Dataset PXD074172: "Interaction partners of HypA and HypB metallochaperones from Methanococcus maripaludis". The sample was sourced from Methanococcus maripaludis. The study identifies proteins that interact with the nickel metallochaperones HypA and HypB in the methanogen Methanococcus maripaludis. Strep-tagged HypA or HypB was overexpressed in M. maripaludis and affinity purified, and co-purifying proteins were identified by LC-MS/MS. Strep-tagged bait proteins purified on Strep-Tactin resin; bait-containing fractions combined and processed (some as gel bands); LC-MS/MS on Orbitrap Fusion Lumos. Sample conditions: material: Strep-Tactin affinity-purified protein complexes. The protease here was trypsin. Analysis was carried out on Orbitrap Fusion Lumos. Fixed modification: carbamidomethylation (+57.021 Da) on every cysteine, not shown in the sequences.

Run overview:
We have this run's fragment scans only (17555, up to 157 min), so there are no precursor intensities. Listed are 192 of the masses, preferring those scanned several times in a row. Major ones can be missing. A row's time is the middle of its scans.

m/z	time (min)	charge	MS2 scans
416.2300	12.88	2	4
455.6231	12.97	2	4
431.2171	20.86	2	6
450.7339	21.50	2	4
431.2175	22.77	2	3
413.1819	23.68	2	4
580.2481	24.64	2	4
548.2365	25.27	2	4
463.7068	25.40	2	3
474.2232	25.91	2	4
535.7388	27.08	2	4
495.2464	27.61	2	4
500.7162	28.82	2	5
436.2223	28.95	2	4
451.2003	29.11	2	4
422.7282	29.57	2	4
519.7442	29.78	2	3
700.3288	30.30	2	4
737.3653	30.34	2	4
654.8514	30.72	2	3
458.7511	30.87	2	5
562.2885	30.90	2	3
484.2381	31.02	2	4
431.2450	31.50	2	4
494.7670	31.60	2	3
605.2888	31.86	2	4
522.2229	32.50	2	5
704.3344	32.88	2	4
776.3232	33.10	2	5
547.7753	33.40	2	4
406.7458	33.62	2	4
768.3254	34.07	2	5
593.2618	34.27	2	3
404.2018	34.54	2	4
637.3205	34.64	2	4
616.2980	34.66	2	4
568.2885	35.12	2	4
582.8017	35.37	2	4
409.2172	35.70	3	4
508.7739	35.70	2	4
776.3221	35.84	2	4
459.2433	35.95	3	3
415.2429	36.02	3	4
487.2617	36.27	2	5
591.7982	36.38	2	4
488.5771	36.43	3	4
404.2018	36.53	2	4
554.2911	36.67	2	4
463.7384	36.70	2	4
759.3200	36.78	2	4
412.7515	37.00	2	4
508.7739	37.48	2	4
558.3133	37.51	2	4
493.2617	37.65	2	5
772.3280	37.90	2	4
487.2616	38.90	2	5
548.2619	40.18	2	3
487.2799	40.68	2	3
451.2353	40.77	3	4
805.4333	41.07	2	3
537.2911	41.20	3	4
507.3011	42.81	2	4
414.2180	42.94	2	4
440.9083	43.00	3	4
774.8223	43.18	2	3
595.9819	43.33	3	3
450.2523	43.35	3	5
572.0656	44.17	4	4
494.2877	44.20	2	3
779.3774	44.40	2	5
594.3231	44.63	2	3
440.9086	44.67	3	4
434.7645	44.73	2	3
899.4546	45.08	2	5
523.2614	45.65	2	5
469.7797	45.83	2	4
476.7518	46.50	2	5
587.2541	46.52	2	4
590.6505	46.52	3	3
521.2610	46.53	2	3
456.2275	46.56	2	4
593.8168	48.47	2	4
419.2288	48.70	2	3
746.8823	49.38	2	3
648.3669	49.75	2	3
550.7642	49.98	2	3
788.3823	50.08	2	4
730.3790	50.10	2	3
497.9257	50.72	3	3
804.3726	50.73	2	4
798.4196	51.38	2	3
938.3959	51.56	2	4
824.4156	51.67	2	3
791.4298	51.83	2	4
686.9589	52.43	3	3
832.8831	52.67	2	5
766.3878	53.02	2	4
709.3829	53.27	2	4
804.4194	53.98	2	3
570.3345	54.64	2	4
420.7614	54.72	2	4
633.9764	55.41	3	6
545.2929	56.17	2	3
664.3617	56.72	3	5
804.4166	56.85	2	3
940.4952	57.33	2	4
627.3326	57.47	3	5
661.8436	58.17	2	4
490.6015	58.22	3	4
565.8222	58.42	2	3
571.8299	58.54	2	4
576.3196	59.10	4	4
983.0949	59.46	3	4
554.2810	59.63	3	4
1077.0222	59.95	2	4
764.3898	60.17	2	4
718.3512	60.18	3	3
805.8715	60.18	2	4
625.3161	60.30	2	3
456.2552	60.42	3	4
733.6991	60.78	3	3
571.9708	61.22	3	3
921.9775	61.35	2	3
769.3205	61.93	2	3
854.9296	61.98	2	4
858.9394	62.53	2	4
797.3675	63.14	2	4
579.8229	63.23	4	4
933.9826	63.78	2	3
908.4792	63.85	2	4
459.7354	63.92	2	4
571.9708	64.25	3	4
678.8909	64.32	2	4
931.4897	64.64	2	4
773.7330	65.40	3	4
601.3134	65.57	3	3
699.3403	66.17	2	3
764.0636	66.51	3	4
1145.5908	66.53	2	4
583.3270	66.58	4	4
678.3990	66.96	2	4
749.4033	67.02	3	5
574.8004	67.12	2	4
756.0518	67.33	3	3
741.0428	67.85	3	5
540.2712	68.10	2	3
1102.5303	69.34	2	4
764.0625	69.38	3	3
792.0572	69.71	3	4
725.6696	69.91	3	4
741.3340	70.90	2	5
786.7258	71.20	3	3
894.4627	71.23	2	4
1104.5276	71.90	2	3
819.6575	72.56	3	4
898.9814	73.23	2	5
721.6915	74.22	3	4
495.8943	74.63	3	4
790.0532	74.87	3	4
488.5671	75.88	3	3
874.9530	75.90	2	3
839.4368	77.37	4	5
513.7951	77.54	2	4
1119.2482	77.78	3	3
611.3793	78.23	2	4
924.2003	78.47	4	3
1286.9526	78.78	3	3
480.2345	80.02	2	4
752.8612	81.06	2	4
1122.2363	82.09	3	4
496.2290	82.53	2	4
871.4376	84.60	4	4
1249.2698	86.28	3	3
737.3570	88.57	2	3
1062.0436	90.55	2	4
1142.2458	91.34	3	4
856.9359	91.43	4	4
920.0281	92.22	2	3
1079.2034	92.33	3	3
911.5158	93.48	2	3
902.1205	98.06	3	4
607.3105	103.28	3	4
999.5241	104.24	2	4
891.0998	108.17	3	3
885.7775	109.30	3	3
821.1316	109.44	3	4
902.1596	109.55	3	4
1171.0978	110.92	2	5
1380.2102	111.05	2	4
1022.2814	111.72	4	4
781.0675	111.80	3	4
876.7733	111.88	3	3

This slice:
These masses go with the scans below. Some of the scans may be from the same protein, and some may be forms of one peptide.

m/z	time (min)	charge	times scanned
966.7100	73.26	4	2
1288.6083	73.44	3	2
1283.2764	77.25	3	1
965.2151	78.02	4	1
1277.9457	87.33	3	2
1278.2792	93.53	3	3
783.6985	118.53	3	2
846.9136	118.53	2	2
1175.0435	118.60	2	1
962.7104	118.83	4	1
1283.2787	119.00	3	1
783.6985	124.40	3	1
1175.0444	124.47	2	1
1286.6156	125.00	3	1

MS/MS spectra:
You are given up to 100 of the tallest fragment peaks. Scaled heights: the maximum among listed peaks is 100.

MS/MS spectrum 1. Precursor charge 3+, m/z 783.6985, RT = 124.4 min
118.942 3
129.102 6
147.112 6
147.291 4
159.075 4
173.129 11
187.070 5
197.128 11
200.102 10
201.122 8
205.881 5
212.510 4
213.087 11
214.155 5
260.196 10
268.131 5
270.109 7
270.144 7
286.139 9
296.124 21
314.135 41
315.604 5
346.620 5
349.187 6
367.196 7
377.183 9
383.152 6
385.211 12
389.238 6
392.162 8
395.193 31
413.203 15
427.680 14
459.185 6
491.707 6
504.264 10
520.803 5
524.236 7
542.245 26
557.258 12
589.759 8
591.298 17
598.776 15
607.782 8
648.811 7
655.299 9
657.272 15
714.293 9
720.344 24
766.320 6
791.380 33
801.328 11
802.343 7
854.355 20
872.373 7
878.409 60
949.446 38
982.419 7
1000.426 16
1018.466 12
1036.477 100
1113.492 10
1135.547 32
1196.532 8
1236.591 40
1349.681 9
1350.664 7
What each peak is: [(147.112, "y1 +K"), (260.196, "y2 +I"), (389.238, "y3 +E"), (504.264, "y4 +D"), (591.298, "y5 +S"), (720.344, "y6 +E"), (791.380, "y7 +A"), (878.409, "y8 +S"), (949.446, "y9 +A"), (1036.477, "y10 +S"), (1135.547, "y11 +V"), (1236.591, "y12 +T"), (1349.681, "y13 +I"), (213.087, "b2 +[Delta:H(2)C(2)]-EG"), (314.135, "b3 +T"), (413.203, "b4 +V"), (542.245, "b5 +E"), (657.272, "b6 +D"), (714.293, "b7 +G"), (801.328, "b8 +S"), (872.373, "b9 +A"), (1000.426, "b10 +Q"), (1113.492, "b11 +I"), (129.102, "y1-H2O"), (1018.466, "y10-H2O"), (296.124, "b3-H2O"), (395.193, "b4-H2O"), (524.236, "b5-H2O"), (854.355, "b9-H2O"), (982.419, "b10-H2O"), (1196.532, "b12-H2O"), (286.139, "a3"), (385.211, "a4"), (159.075, "int GT"), (173.129, "int TV-CO"), (200.102, "int AQ"), (201.122, "int TV")]
Top hit: [Delta:H(2)C(2)]-EGTVEDGSAQITVSASAESDEIK
Conf.: 85%
Protein: S-layer protein (slp, Q6M088)

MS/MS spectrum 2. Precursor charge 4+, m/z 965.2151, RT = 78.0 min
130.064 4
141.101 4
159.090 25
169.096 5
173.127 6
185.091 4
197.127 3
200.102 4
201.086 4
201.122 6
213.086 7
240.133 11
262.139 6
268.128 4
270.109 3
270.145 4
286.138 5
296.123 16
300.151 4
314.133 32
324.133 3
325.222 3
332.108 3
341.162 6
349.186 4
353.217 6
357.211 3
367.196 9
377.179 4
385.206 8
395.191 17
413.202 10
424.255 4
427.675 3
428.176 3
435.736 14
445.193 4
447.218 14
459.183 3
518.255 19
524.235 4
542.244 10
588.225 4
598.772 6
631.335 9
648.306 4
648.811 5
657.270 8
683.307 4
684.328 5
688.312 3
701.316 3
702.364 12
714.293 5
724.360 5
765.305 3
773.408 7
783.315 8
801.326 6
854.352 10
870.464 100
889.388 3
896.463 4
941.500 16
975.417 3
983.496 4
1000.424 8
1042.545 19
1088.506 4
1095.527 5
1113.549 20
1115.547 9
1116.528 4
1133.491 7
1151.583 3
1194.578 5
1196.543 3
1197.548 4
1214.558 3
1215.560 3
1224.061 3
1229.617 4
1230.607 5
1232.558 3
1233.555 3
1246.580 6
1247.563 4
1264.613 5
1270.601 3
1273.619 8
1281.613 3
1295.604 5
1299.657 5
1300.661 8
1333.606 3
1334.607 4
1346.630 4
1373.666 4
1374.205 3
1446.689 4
Compared with scan 1, the neutral mass is about 1508.76 Da heavier. Shared peaks include scan 1's b2, b3, b4, b5, b6, b7, b8 and b10.
What each peak is: [(262.139, "y2 +DK"), (447.218, "y4 +GQ"), (518.255, "y5 +A"), (631.335, "y6 +I"), (702.364, "y7 +A"), (773.408, "y8 +A"), (870.464, "y9 +P"), (435.736, "y9²⁺"), (941.500, "y10 +A"), (1042.545, "y11 +T"), (1299.657, "y13 +WA"), (1229.617, "y24²⁺"), (213.086, "b2 +[Delta:H(2)C(2)]-EG"), (314.133, "b3 +T"), (413.202, "b4 +V"), (542.244, "b5 +E"), (657.270, "b6 +D"), (714.293, "b7 +G"), (801.326, "b8 +S"), (1000.424, "b10 +AQ"), (1214.558, "b12 +IT"), (1264.613, "y25-NH3²⁺"), (296.123, "b3-H2O"), (395.191, "b4-H2O"), (524.235, "b5-H2O"), (783.315, "b8-H2O"), (854.352, "b9-H2O"), (1196.543, "b12-H2O"), (1295.604, "b13-H2O"), (185.091, "a2"), (286.138, "a3"), (385.206, "a4"), (141.101, "int AP-CO"), (169.096, "int AP"), (173.127, "int TV-CO"), (200.102, "int AQ"), (201.086, "int AE"), (201.122, "int TV"), (240.133, "int APA"), (270.145, "int TAP"), (332.108, "int ESD"), (353.217, "int PAAI"), (357.211, "int IKD"), (424.255, "int PAAIA"), (445.193, "int TVED"), (159.090, "imm. W"), (1197.548, "b12-H2O M+1"), (1215.560, "b12 M+1"), (1300.661, "y13 M+1")]
Top hit: [Delta:H(2)C(2)]-EGTVEDGSAQITVSASAESDEIKDLWATAPAAIAGQDK
Conf.: 85%
Protein: S-layer protein (slp, Q6M088)

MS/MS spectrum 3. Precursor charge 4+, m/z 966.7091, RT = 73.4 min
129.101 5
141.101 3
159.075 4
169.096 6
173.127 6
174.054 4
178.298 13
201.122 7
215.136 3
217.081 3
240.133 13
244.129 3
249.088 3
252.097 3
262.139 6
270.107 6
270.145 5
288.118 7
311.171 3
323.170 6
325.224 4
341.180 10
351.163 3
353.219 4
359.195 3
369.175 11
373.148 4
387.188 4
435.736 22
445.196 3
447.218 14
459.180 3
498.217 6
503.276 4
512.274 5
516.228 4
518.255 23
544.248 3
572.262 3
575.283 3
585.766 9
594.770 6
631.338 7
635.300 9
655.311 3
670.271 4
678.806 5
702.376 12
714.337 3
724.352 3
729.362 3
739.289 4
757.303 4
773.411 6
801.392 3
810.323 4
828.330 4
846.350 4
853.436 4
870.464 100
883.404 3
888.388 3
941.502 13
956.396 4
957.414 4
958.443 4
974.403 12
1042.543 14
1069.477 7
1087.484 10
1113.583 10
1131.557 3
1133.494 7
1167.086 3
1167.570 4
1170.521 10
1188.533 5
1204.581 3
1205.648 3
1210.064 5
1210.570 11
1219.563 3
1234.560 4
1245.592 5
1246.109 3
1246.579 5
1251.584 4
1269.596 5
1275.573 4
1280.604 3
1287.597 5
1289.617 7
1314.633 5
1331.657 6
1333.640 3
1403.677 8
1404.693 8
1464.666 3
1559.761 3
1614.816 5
Relative to scan 2, this peptide measures about 5.98 Da heavier. The peaks in common include scan 2's y5, y6, y7, y8, y9, y9²⁺, y10 and y11.
What each peak is: [(262.139, "y2 +DK"), (447.218, "y4 +GQ"), (518.255, "y5 +A"), (631.338, "y6 +I"), (702.376, "y7 +A"), (773.411, "y8 +A"), (870.464, "y9 +P"), (435.736, "y9²⁺"), (941.502, "y10 +A"), (1042.543, "y11 +T"), (1113.583, "y12 +A"), (1331.657, "y13 +W[Dioxidation]"), (1559.761, "y15 +DL"), (1245.592, "y24²⁺"), (288.118, "b3 +EGT"), (387.188, "b4 +V"), (516.228, "b5 +E"), (846.350, "b9"), (974.403, "b10 +Q"), (1087.484, "b11 +I"), (1188.533, "b12 +T"), (1287.597, "b13 +V"), (129.101, "y1-H2O"), (244.129, "y2-H2O"), (853.436, "y9-NH3"), (1314.633, "y13-NH3"), (1280.604, "y25-NH3²⁺"), (270.107, "b3-H2O"), (369.175, "b4-H2O"), (498.217, "b5-H2O"), (670.271, "b7-H2O"), (757.303, "b8-H2O"), (828.330, "b9-H2O"), (956.396, "b10-H2O"), (1069.477, "b11-H2O"), (1170.521, "b12-H2O"), (1269.596, "b13-H2O"), (159.075, "a2"), (141.101, "int AP-CO"), (169.096, "int AP"), (173.127, "int TV-CO"), (201.122, "int TV"), (215.136, "int IT"), (217.081, "int ES"), (240.133, "int APA"), (270.145, "int TAP"), (311.171, "int APAA"), (341.180, "int ATAP"), (353.219, "int PAAI"), (575.283, "int KDLW[Dioxidation]")]
Top hit: EGTVEDGSAQITVSASAESDEIKDLW[Dioxidation]ATAPAAIAGQDK
Conf.: 85%
Protein: S-layer protein (slp, Q6M088)

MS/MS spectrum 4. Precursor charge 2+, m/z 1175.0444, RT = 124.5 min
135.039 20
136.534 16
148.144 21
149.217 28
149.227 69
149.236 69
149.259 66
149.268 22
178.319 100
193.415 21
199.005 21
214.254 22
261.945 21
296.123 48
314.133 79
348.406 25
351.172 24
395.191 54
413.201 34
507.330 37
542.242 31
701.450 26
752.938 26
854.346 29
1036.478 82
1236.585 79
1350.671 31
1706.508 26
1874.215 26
What each peak is: [(1036.478, "y10"), (1236.585, "y12 +TV"), (314.133, "b3 +[Delta:H(2)C(2)]-EGT"), (413.201, "b4 +V"), (542.242, "b5 +E"), (296.123, "b3-H2O"), (395.191, "b4-H2O"), (854.346, "b9-H2O")]
Top hit: [Delta:H(2)C(2)]-EGTVEDGSAQITVSASAESDEIK
Conf.: 40%
Protein: S-layer protein (slp, Q6M088), if the peptide is right

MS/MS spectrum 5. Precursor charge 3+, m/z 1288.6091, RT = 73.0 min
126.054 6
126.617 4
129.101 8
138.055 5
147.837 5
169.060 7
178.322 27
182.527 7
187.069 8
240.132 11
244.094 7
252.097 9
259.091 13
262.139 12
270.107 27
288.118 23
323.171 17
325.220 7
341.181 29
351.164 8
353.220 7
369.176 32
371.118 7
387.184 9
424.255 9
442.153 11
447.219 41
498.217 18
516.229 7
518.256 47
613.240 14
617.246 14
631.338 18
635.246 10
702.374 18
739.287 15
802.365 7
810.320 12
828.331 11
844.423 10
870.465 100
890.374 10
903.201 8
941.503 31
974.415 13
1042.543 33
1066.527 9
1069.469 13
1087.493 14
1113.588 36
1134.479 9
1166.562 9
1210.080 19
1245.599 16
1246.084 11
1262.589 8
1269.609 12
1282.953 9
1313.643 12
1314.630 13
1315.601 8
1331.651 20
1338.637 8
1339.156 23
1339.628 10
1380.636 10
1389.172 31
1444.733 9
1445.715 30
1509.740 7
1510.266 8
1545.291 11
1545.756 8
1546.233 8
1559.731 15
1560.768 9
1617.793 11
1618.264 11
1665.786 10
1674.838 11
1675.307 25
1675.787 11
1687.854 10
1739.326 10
The same neutral mass as scan 3, at another charge and at about the same time. The peaks in common include scan 3's y6, y7, y9, y10, y11, y12, y13 and y24²⁺.
What each peak is: [(262.139, "y2 +DK"), (447.219, "y4 +GQ"), (518.256, "y5 +A"), (631.338, "y6 +I"), (702.374, "y7 +A"), (870.465, "y9 +PA"), (941.503, "y10 +A"), (1042.543, "y11 +T"), (1113.588, "y12 +A"), (1331.651, "y13 +W[Dioxidation]"), (1444.733, "y14 +L"), (1687.854, "y16 +KD"), (844.423, "y16²⁺"), (1066.527, "y20²⁺"), (1166.562, "y22²⁺ +AE"), (1210.080, "y23²⁺ +S"), (1245.599, "y24²⁺ +A"), (1338.637, "y26²⁺ +VS"), (1389.172, "y27²⁺ +T"), (1445.715, "y28²⁺ +I"), (1509.740, "y29²⁺ +Q"), (1739.326, "y34²⁺"), (187.069, "b2 +EG"), (288.118, "b3 +T"), (387.184, "b4 +V"), (516.229, "b5 +E"), (974.415, "b10"), (1087.493, "b11 +I"), (129.101, "y1-H2O"), (1313.643, "y13-H2O"), (1314.630, "y13-NH3"), (1665.786, "y33-H2O²⁺"), (169.060, "b2-H2O"), (270.107, "b3-H2O"), (369.176, "b4-H2O"), (498.217, "b5-H2O"), (613.240, "b6-H2O"), (828.331, "b9-H2O"), (1069.469, "b11-H2O"), (1269.609, "b13-H2O"), (1282.953, "parent-NH3³⁺"), (240.132, "int APA"), (244.094, "int QD"), (341.181, "int ATAP"), (353.220, "int PAAI"), (424.255, "int PAAIA")]
Top hit: EGTVEDGSAQITVSASAESDEIKDLW[Dioxidation]ATAPAAIAGQDK
Conf.: 90%
Protein: S-layer protein (slp, Q6M088)

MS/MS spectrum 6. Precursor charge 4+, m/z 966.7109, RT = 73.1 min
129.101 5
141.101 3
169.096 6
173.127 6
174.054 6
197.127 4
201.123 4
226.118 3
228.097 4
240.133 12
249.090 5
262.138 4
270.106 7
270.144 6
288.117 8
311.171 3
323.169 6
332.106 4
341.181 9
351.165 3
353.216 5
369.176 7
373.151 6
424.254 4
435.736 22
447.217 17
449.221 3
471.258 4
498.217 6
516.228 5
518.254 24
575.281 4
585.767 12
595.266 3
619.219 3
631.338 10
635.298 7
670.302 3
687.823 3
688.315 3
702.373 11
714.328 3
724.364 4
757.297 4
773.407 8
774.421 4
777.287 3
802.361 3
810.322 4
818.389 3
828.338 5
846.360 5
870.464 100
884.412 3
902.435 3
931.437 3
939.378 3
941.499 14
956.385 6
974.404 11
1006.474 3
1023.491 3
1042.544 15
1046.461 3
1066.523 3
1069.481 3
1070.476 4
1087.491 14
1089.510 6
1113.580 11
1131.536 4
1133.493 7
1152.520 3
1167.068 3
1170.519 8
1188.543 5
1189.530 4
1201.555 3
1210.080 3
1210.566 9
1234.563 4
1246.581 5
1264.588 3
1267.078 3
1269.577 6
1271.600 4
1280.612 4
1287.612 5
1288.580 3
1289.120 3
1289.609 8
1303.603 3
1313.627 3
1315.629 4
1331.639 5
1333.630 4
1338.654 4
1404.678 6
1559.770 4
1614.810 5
Same precursor as scan 3 and at about the same time. Shared peaks include scan 3's y8, y9, y9²⁺, y10, y11, y12, y13 and y15.
What each peak is: [(262.138, "y2 +DK"), (447.217, "y4 +GQ"), (518.254, "y5 +A"), (631.338, "y6 +I"), (702.373, "y7 +A"), (773.407, "y8 +A"), (870.464, "y9 +P"), (435.736, "y9²⁺"), (941.499, "y10 +A"), (471.258, "y10²⁺"), (1042.544, "y11 +T"), (1113.580, "y12 +A"), (1331.639, "y13 +W[Dioxidation]"), (1559.770, "y15 +DL"), (1066.523, "y20²⁺"), (1210.080, "y23²⁺ +SAE"), (1289.120, "y25²⁺ +SA"), (1338.654, "y26²⁺ +V"), (288.117, "b3 +EGT"), (516.228, "b5 +VE"), (846.360, "b9"), (974.404, "b10 +Q"), (1087.491, "b11 +I"), (1188.543, "b12 +T"), (1287.612, "b13 +V"), (1210.566, "b24²⁺"), (1267.078, "b25²⁺ +L"), (129.101, "y1-H2O"), (1313.627, "y13-H2O"), (1280.612, "y25-NH3²⁺"), (270.106, "b3-H2O"), (369.176, "b4-H2O"), (498.217, "b5-H2O"), (757.297, "b8-H2O"), (828.338, "b9-H2O"), (956.385, "b10-H2O"), (1069.481, "b11-H2O"), (1070.476, "b11-NH3"), (1170.519, "b12-H2O"), (1269.577, "b13-H2O"), (1201.555, "b24-H2O²⁺"), (141.101, "int AP-CO"), (169.096, "int AP"), (173.127, "int TV-CO"), (201.123, "int TV"), (240.133, "int APA"), (270.144, "int TAP"), (311.171, "int APAA"), (332.106, "int ESD"), (341.181, "int ATAP"), (353.216, "int PAAI"), (424.254, "int PAAIA"), (575.281, "int KDLW[Dioxidation]")]
Top hit: EGTVEDGSAQITVSASAESDEIKDLW[Dioxidation]ATAPAAIAGQDK
Conf.: 85%
Protein: S-layer protein (slp, Q6M088)

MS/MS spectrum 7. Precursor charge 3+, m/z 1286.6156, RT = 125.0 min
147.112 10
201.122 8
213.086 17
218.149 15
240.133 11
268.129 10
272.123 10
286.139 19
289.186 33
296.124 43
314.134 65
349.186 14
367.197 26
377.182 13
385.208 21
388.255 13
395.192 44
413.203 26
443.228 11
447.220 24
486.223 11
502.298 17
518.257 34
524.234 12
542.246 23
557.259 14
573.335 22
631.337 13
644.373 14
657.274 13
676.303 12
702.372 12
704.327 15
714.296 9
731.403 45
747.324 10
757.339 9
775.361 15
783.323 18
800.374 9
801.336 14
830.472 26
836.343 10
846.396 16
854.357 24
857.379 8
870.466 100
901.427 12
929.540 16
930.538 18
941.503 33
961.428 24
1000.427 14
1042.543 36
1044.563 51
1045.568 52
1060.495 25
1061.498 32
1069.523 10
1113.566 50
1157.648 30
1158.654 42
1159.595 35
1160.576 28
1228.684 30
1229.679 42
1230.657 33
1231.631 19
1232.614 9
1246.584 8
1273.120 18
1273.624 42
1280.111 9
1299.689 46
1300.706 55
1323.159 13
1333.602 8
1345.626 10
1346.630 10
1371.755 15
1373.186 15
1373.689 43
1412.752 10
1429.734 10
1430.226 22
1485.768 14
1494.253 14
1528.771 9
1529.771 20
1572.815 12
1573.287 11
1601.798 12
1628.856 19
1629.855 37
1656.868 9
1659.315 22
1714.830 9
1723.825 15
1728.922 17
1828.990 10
Same neutral mass as scan 2, at another charge, but 47 min later. Shared peaks include that scan's b10, y4, y5, y6, y7, y9, y10 and y11.
What each peak is: [(147.112, "y1 +K"), (447.220, "y4 +GQD"), (518.257, "y5 +A"), (631.337, "y6 +I"), (702.372, "y7 +A"), (870.466, "y9 +PA"), (941.503, "y10 +A"), (1042.543, "y11 +T"), (1299.689, "y13 +WA"), (1412.752, "y14 +L"), (1273.120, "y25²⁺"), (1373.186, "y27²⁺ +TV"), (1429.734, "y28²⁺ +I"), (1572.815, "y31²⁺ +SAQ"), (213.086, "b2 +[Delta:H(2)C(2)]-EG"), (314.134, "b3 +T"), (413.203, "b4 +V"), (542.246, "b5 +E"), (657.274, "b6 +D"), (714.296, "b7 +G"), (801.336, "b8 +S"), (1000.427, "b10 +AQ"), (1280.111, "b25²⁺"), (1714.830, "y34-NH3²⁺"), (296.124, "b3-H2O"), (395.192, "b4-H2O"), (524.234, "b5-H2O"), (783.323, "b8-H2O"), (854.357, "b9-H2O"), (286.139, "a3"), (385.208, "a4"), (240.133, "int APA"), (1273.624, "y25²⁺ M+1"), (1373.689, "y27²⁺ M+1"), (1430.226, "y28²⁺ M+1")]
Top hit: [Delta:H(2)C(2)]-EGTVEDGSAQITVSASAESDEIKDLWATAPAAIAGQDK
Conf.: 90%
Protein: S-layer protein (slp, Q6M088)

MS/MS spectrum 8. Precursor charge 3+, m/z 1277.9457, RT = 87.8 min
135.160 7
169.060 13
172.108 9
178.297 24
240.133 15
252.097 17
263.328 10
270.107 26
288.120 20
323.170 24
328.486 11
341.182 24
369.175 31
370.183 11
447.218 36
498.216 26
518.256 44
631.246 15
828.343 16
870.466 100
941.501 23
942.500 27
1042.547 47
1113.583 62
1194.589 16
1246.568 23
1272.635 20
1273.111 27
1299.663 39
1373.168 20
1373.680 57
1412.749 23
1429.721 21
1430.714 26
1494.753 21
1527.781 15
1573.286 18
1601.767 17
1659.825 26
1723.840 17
Compared with scan 7, the neutral mass is about 26.01 Da lighter. Recurring here: scan 7's y9, y10, y11, y13, y14, y25²⁺, y27²⁺ and y28²⁺. Shifted by that mass: that scan's b3 to 288.120.
What each peak is: [(447.218, "y4"), (518.256, "y5 +A"), (870.466, "y9"), (941.501, "y10 +A"), (1042.547, "y11 +T"), (1113.583, "y12 +A"), (1299.663, "y13 +W"), (1412.749, "y14 +L"), (1527.781, "y15 +D"), (1273.111, "y25²⁺"), (1373.168, "y27²⁺ +TV"), (1429.721, "y28²⁺ +I"), (288.120, "b3 +EGT"), (631.246, "b6 +VED"), (169.060, "b2-H2O"), (270.107, "b3-H2O"), (369.175, "b4-H2O"), (498.216, "b5-H2O"), (828.343, "b9-H2O"), (240.133, "int APA"), (341.182, "int ATAP"), (942.500, "y10 M+1"), (1373.680, "y27²⁺ M+1")]
Top hit: EGTVEDGSAQITVSASAESDEIKDLWATAPAAIAGQDK
Conf.: 90%
Protein: S-layer protein (slp, Q6M088)

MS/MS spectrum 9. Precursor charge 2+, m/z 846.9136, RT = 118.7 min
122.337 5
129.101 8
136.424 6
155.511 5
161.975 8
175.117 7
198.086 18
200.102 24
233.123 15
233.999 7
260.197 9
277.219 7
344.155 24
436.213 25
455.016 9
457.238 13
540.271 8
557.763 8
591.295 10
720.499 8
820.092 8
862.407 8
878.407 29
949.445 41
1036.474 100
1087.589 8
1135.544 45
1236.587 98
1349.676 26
Compared with scan 1, the neutral mass is about 656.26 Da lighter. Recurring here: scan 1's y2, y5, y8, y9, y10, y11, y12 and y13. Shifted by that mass: that scan's b10 to 344.155 (b4 here), b11 to 457.238 (b5 here).
What each peak is: [(260.197, "y2 +IK"), (591.295, "y5 +SDE"), (878.407, "y8 +SAE"), (949.445, "y9 +A"), (1036.474, "y10 +S"), (1135.544, "y11 +V"), (1236.587, "y12 +T"), (1349.676, "y13 +I"), (344.155, "b4"), (457.238, "b5 +I"), (129.101, "y1-H2O"), (198.086, "b3-H2O"), (540.271, "b6-H2O"), (200.102, "int AQ")]
Top hit: GSAQITVSASAESDEIK
Conf.: 99%
Protein: S-layer protein (slp, Q6M088)

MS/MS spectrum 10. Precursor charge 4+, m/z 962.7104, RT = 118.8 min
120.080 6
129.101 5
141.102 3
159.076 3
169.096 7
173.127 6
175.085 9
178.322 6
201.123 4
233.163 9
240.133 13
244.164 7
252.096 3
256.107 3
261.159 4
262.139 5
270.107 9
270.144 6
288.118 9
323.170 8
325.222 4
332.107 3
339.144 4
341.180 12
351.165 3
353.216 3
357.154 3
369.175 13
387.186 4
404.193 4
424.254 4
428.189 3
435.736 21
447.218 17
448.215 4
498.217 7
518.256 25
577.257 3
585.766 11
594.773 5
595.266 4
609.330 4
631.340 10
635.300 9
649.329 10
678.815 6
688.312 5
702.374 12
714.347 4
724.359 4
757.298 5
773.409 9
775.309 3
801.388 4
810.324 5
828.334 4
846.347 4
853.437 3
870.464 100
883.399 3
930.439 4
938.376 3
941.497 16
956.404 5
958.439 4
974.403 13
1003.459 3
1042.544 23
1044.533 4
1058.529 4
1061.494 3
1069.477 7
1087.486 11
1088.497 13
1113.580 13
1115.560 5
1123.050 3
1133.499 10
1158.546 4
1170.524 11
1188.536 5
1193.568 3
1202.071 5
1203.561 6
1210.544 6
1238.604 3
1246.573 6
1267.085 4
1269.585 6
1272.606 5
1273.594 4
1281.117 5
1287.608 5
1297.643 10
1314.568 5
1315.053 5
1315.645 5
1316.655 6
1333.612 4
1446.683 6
Against scan 8, this peptide measures about 16.00 Da heavier. The peaks in common include scan 8's b3, y4, y5, y9, y10, y11 and y12. Shifted by that mass, divided by the ion's charge: scan 8's y13 to 1315.645, y25²⁺ to 1281.117.
What each peak is: [(262.139, "y2 +DK"), (447.218, "y4 +GQ"), (518.256, "y5 +A"), (631.340, "y6 +I"), (702.374, "y7 +A"), (773.409, "y8 +A"), (870.464, "y9 +P"), (435.736, "y9²⁺"), (941.497, "y10 +A"), (1042.544, "y11 +T"), (1113.580, "y12 +A"), (1315.645, "y13 +W[Oxidation]"), (1058.529, "y20²⁺"), (1123.050, "y21²⁺ +E"), (1202.071, "y23²⁺ +SA"), (1281.117, "y25²⁺ +SA"), (288.118, "b3 +EGT"), (387.186, "b4 +V"), (775.309, "b8"), (846.347, "b9 +A"), (974.403, "b10 +Q"), (1087.486, "b11 +I"), (1188.536, "b12 +T"), (1287.608, "b13 +V"), (1210.544, "b24²⁺"), (1267.085, "b25²⁺ +L"), (129.101, "y1-H2O"), (853.437, "y9-NH3"), (1297.643, "y13-H2O"), (649.329, "y13-H2O²⁺"), (1193.568, "y23-NH3²⁺"), (1272.606, "y25-NH3²⁺"), (270.107, "b3-H2O"), (369.175, "b4-H2O"), (498.217, "b5-H2O"), (757.298, "b8-H2O"), (828.334, "b9-H2O"), (956.404, "b10-H2O"), (1069.477, "b11-H2O"), (1170.524, "b12-H2O"), (1269.585, "b13-H2O"), (159.076, "a2"), (141.102, "int AP-CO"), (169.096, "int AP"), (173.127, "int TV-CO"), (201.123, "int TV"), (240.133, "int APA"), (270.144, "int TAP"), (332.107, "int ESD"), (341.180, "int ATAP"), (353.216, "int PAAI"), (424.254, "int PAAIA"), (1088.497, "b11 M+1"), (1316.655, "y13 M+1")]
Top hit: EGTVEDGSAQITVSASAESDEIKDLW[Oxidation]ATAPAAIAGQDK
Conf.: 85%
Protein: S-layer protein (slp, Q6M088)

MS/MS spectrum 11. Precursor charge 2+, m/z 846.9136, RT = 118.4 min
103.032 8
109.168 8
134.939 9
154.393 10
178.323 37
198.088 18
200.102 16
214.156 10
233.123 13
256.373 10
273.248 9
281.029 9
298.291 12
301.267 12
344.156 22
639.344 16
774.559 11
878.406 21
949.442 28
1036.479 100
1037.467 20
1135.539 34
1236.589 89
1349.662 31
Same precursor as scan 9 and at about the same time. Shared peaks include that scan's b4, y8, y9, y10, y11, y12 and y13.
What each peak is: [(878.406, "y8"), (949.442, "y9 +A"), (1036.479, "y10 +S"), (1135.539, "y11 +V"), (1236.589, "y12 +T"), (1349.662, "y13 +I"), (344.156, "b4"), (198.088, "b3-H2O"), (639.344, "b7-H2O"), (200.102, "int AQ")]
Top hit: GSAQITVSASAESDEIK
Conf.: 90%
Protein: S-layer protein (slp, Q6M088)

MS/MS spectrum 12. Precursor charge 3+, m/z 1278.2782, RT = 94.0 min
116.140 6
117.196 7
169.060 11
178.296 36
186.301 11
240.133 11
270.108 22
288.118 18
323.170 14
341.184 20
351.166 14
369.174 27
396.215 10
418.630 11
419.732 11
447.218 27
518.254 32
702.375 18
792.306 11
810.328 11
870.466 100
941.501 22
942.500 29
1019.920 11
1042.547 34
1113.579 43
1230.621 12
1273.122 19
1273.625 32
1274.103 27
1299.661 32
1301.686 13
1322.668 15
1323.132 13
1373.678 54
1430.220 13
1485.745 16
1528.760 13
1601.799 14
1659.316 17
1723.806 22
What each peak is: nothing assigned
Top hit: none found

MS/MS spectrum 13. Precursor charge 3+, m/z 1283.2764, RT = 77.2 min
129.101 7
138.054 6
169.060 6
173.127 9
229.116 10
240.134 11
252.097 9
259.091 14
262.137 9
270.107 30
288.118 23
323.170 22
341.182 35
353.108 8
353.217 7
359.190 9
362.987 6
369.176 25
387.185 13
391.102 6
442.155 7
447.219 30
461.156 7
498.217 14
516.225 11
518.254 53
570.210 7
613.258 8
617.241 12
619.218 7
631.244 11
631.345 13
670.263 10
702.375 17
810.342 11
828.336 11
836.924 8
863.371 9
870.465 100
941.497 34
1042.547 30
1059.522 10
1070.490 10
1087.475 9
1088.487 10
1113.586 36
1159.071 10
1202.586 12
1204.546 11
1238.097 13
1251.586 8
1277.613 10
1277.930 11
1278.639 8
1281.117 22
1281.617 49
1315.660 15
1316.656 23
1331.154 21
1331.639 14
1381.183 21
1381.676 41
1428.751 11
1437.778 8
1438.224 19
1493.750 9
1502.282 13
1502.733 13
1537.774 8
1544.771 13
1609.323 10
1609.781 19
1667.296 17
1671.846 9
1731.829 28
What each peak is: [(262.137, "y2 +DK"), (447.219, "y4 +GQ"), (518.254, "y5 +A"), (631.345, "y6 +I"), (702.375, "y7 +A"), (870.465, "y9 +PA"), (941.497, "y10 +A"), (1042.547, "y11 +T"), (1113.586, "y12 +A"), (1315.660, "y13 +W[Oxidation]"), (1428.751, "y14 +L"), (1671.846, "y16 +KD"), (1281.117, "y25²⁺"), (1381.183, "y27²⁺ +TV"), (288.118, "b3 +EGT"), (387.185, "b4 +V"), (516.225, "b5 +E"), (1087.475, "b11"), (129.101, "y1-H2O"), (169.060, "b2-H2O"), (270.107, "b3-H2O"), (369.176, "b4-H2O"), (498.217, "b5-H2O"), (670.263, "b7-H2O"), (828.336, "b9-H2O"), (359.190, "a4"), (1277.613, "parent-NH3³⁺"), (229.116, "int VE"), (240.134, "int APA"), (341.182, "int ATAP"), (353.217, "int PAAI"), (1088.487, "b11 M+1"), (1281.617, "y25²⁺ M+1"), (1316.656, "y13 M+1"), (1381.676, "y27²⁺ M+1")]
Top hit: EGTVEDGSAQITVSASAESDEIKDLW[Oxidation]ATAPAAIAGQDK
Conf.: 40%
Protein: S-layer protein (slp, Q6M088), if the peptide is right

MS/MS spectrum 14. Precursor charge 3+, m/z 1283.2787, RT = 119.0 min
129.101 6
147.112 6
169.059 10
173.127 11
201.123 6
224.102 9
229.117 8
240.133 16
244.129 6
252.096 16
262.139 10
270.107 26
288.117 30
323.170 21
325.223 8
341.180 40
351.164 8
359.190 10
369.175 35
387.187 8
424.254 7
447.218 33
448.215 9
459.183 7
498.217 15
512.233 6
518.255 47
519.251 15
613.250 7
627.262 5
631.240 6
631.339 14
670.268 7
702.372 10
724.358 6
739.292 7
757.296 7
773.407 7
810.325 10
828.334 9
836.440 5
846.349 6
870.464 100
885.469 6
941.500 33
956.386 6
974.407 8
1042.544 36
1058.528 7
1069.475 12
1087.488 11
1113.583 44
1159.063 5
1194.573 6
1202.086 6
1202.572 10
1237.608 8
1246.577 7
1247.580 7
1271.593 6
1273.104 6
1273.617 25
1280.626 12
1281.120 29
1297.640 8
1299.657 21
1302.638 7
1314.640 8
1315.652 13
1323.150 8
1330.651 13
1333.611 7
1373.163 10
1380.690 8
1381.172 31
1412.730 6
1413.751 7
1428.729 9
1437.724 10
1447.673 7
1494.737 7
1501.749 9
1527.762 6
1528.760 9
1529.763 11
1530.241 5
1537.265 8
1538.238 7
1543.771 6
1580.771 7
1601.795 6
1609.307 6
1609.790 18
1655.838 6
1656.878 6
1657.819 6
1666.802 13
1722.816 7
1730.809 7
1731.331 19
The same neutral mass as scan 10, at another charge and at about the same time. Recurring here: scan 10's y9, y10, y11, y12, y13, y20²⁺, y23²⁺ and y25²⁺.
What each peak is: [(147.112, "y1 +K"), (262.139, "y2 +D"), (447.218, "y4 +GQ"), (518.255, "y5 +A"), (631.339, "y6 +I"), (702.372, "y7 +A"), (773.407, "y8 +A"), (870.464, "y9 +P"), (941.500, "y10 +A"), (1042.544, "y11 +T"), (1113.583, "y12 +A"), (1315.652, "y13 +W[Oxidation]"), (1428.729, "y14 +L"), (1543.771, "y15 +D"), (836.440, "y16²⁺ +K"), (1058.528, "y20²⁺"), (1202.086, "y23²⁺ +SAE"), (1237.608, "y24²⁺ +A"), (1281.120, "y25²⁺ +S"), (1330.651, "y26²⁺ +V"), (1381.172, "y27²⁺ +T"), (1437.724, "y28²⁺ +I"), (1501.749, "y29²⁺ +Q"), (1537.265, "y30²⁺ +A"), (1580.771, "y31²⁺ +S"), (1609.307, "y32²⁺ +G"), (1666.802, "y33²⁺ +D"), (1731.331, "y34²⁺ +E"), (288.117, "b3 +EGT"), (387.187, "b4 +V"), (846.349, "b9"), (974.407, "b10 +Q"), (1087.488, "b11 +I"), (1538.238, "b30²⁺"), (129.101, "y1-H2O"), (244.129, "y2-H2O"), (1297.640, "y13-H2O"), (1528.760, "y30-NH3²⁺"), (1657.819, "y33-H2O²⁺"), (1722.816, "y34-NH3²⁺"), (169.059, "b2-H2O"), (270.107, "b3-H2O"), (369.175, "b4-H2O"), (498.217, "b5-H2O"), (613.250, "b6-H2O"), (670.268, "b7-H2O"), (757.296, "b8-H2O"), (828.334, "b9-H2O"), (956.386, "b10-H2O"), (1069.475, "b11-H2O"), (359.190, "a4"), (173.127, "int TV-CO"), (201.123, "int TV"), (229.117, "int VE"), (240.133, "int APA"), (341.180, "int ATAP"), (424.254, "int PAAIA")]
Top hit: EGTVEDGSAQITVSASAESDEIKDLW[Oxidation]ATAPAAIAGQDK
Conf.: 70%
Protein: S-layer protein (slp, Q6M088), if the peptide is right

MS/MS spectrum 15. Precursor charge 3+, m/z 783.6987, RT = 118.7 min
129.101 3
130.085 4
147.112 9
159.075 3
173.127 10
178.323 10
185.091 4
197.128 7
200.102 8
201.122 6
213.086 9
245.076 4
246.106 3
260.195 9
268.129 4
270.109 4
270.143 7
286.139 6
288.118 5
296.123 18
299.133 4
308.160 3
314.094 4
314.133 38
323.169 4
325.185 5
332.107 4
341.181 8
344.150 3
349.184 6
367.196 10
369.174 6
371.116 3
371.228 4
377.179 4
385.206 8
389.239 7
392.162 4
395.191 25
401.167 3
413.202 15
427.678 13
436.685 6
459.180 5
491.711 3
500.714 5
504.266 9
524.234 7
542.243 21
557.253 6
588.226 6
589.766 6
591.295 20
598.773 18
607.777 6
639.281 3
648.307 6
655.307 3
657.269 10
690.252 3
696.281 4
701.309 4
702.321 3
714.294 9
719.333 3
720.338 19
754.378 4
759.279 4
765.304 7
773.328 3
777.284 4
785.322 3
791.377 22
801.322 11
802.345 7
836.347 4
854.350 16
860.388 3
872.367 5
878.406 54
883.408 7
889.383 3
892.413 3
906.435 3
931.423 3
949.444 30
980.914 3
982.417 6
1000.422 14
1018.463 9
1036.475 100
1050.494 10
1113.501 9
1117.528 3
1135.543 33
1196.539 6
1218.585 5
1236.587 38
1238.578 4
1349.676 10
Same precursor as scan 1, but 6 min earlier. Recurring here: scan 1's y6, y7, y8, y9, y10, y11, y12 and y13.
What each peak is: [(147.112, "y1 +K"), (260.195, "y2 +I"), (389.239, "y3 +E"), (504.266, "y4 +D"), (591.295, "y5 +S"), (720.338, "y6 +E"), (791.377, "y7 +A"), (878.406, "y8 +S"), (949.444, "y9 +A"), (1036.475, "y10 +S"), (1135.543, "y11 +V"), (1236.587, "y12 +T"), (1349.676, "y13 +I"), (213.086, "b2 +[Delta:H(2)C(2)]-EG"), (314.133, "b3 +T"), (413.202, "b4 +V"), (542.243, "b5 +E"), (657.269, "b6 +D"), (714.294, "b7 +G"), (801.322, "b8 +S"), (872.367, "b9 +A"), (1000.422, "b10 +Q"), (1113.501, "b11 +I"), (129.101, "y1-H2O"), (130.085, "y1-NH3"), (371.228, "y3-H2O"), (702.321, "y6-H2O"), (860.388, "y8-H2O"), (931.423, "y9-H2O"), (1018.463, "y10-H2O"), (1117.528, "y11-H2O"), (1218.585, "y12-H2O"), (296.123, "b3-H2O"), (395.191, "b4-H2O"), (524.234, "b5-H2O"), (696.281, "b7-H2O"), (854.350, "b9-H2O"), (982.417, "b10-H2O"), (1196.539, "b12-H2O"), (185.091, "a2"), (286.139, "a3"), (385.206, "a4"), (773.328, "a8"), (159.075, "int GT"), (173.127, "int TV-CO"), (200.102, "int AQ"), (201.122, "int TV"), (245.076, "int ED"), (246.106, "int SAS"), (270.109, "int SAE-H2O"), (288.118, "int SAE"), (314.094, "int ESD-H2O"), (332.107, "int ESD"), (401.167, "int VEDG")]
Top hit: [Delta:H(2)C(2)]-EGTVEDGSAQITVSASAESDEIK
Conf.: 85%
Protein: S-layer protein (slp, Q6M088)

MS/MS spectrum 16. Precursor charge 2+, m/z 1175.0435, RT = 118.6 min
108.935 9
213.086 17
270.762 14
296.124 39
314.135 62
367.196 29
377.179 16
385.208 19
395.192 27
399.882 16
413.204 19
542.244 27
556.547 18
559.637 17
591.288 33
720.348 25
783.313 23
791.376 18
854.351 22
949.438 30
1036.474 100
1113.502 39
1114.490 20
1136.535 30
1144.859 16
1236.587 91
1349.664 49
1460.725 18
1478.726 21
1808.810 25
Same neutral mass as scan 1, in a different charge state, but 6 min earlier. Recurring here: that scan's b11, y5, y6, y7, y9, y10, y12 and y13.
What each peak is: [(591.288, "y5"), (720.348, "y6 +E"), (791.376, "y7 +A"), (949.438, "y9 +AS"), (1036.474, "y10 +S"), (1236.587, "y12 +TV"), (1349.664, "y13 +I"), (213.086, "b2 +[Delta:H(2)C(2)]-EG"), (314.135, "b3 +T"), (413.204, "b4 +V"), (542.244, "b5 +E"), (1113.502, "b11"), (1460.725, "y14-NH3"), (296.124, "b3-H2O"), (395.192, "b4-H2O"), (783.313, "b8-H2O"), (854.351, "b9-H2O"), (385.208, "a4")]
Top hit: [Delta:H(2)C(2)]-EGTVEDGSAQITVSASAESDEIK
Conf.: 90%
Protein: S-layer protein (slp, Q6M088)

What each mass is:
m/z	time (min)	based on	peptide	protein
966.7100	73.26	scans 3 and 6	EGTVEDGSAQITVSASAESDEIKDLW[Dioxidation]ATAPAAIAGQDK	slp
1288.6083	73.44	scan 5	EGTVEDGSAQITVSASAESDEIKDLW[Dioxidation]ATAPAAIAGQDK	slp
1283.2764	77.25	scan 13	EGTVEDGSAQITVSASAESDEIKDLW[Oxidation]ATAPAAIAGQDK (only a guess)	slp, if the peptide is right
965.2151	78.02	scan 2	[Delta:H(2)C(2)]-EGTVEDGSAQITVSASAESDEIKDLWATAPAAIAGQDK	slp
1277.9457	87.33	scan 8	EGTVEDGSAQITVSASAESDEIKDLWATAPAAIAGQDK	slp
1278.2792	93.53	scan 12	no label	-
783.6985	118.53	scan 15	[Delta:H(2)C(2)]-EGTVEDGSAQITVSASAESDEIK	slp
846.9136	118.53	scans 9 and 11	GSAQITVSASAESDEIK	slp
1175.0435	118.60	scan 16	[Delta:H(2)C(2)]-EGTVEDGSAQITVSASAESDEIK	slp
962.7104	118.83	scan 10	EGTVEDGSAQITVSASAESDEIKDLW[Oxidation]ATAPAAIAGQDK	slp
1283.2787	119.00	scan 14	EGTVEDGSAQITVSASAESDEIKDLW[Oxidation]ATAPAAIAGQDK (uncertain)	slp, if the peptide is right
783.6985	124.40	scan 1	[Delta:H(2)C(2)]-EGTVEDGSAQITVSASAESDEIK	slp
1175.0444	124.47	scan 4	[Delta:H(2)C(2)]-EGTVEDGSAQITVSASAESDEIK (only a guess)	slp, if the peptide is right
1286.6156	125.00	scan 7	[Delta:H(2)C(2)]-EGTVEDGSAQITVSASAESDEIKDLWATAPAAIAGQDK	slp

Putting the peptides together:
- Scans 1, 2, 3, 5, 6, 7, 8, 9, 10, 11, 15 and 16: 3 peptides of S-layer protein (slp, Q6M088). These scans cover residues 80-117 of its 575 residues. Scans 4, 13 and 14 may belong here too.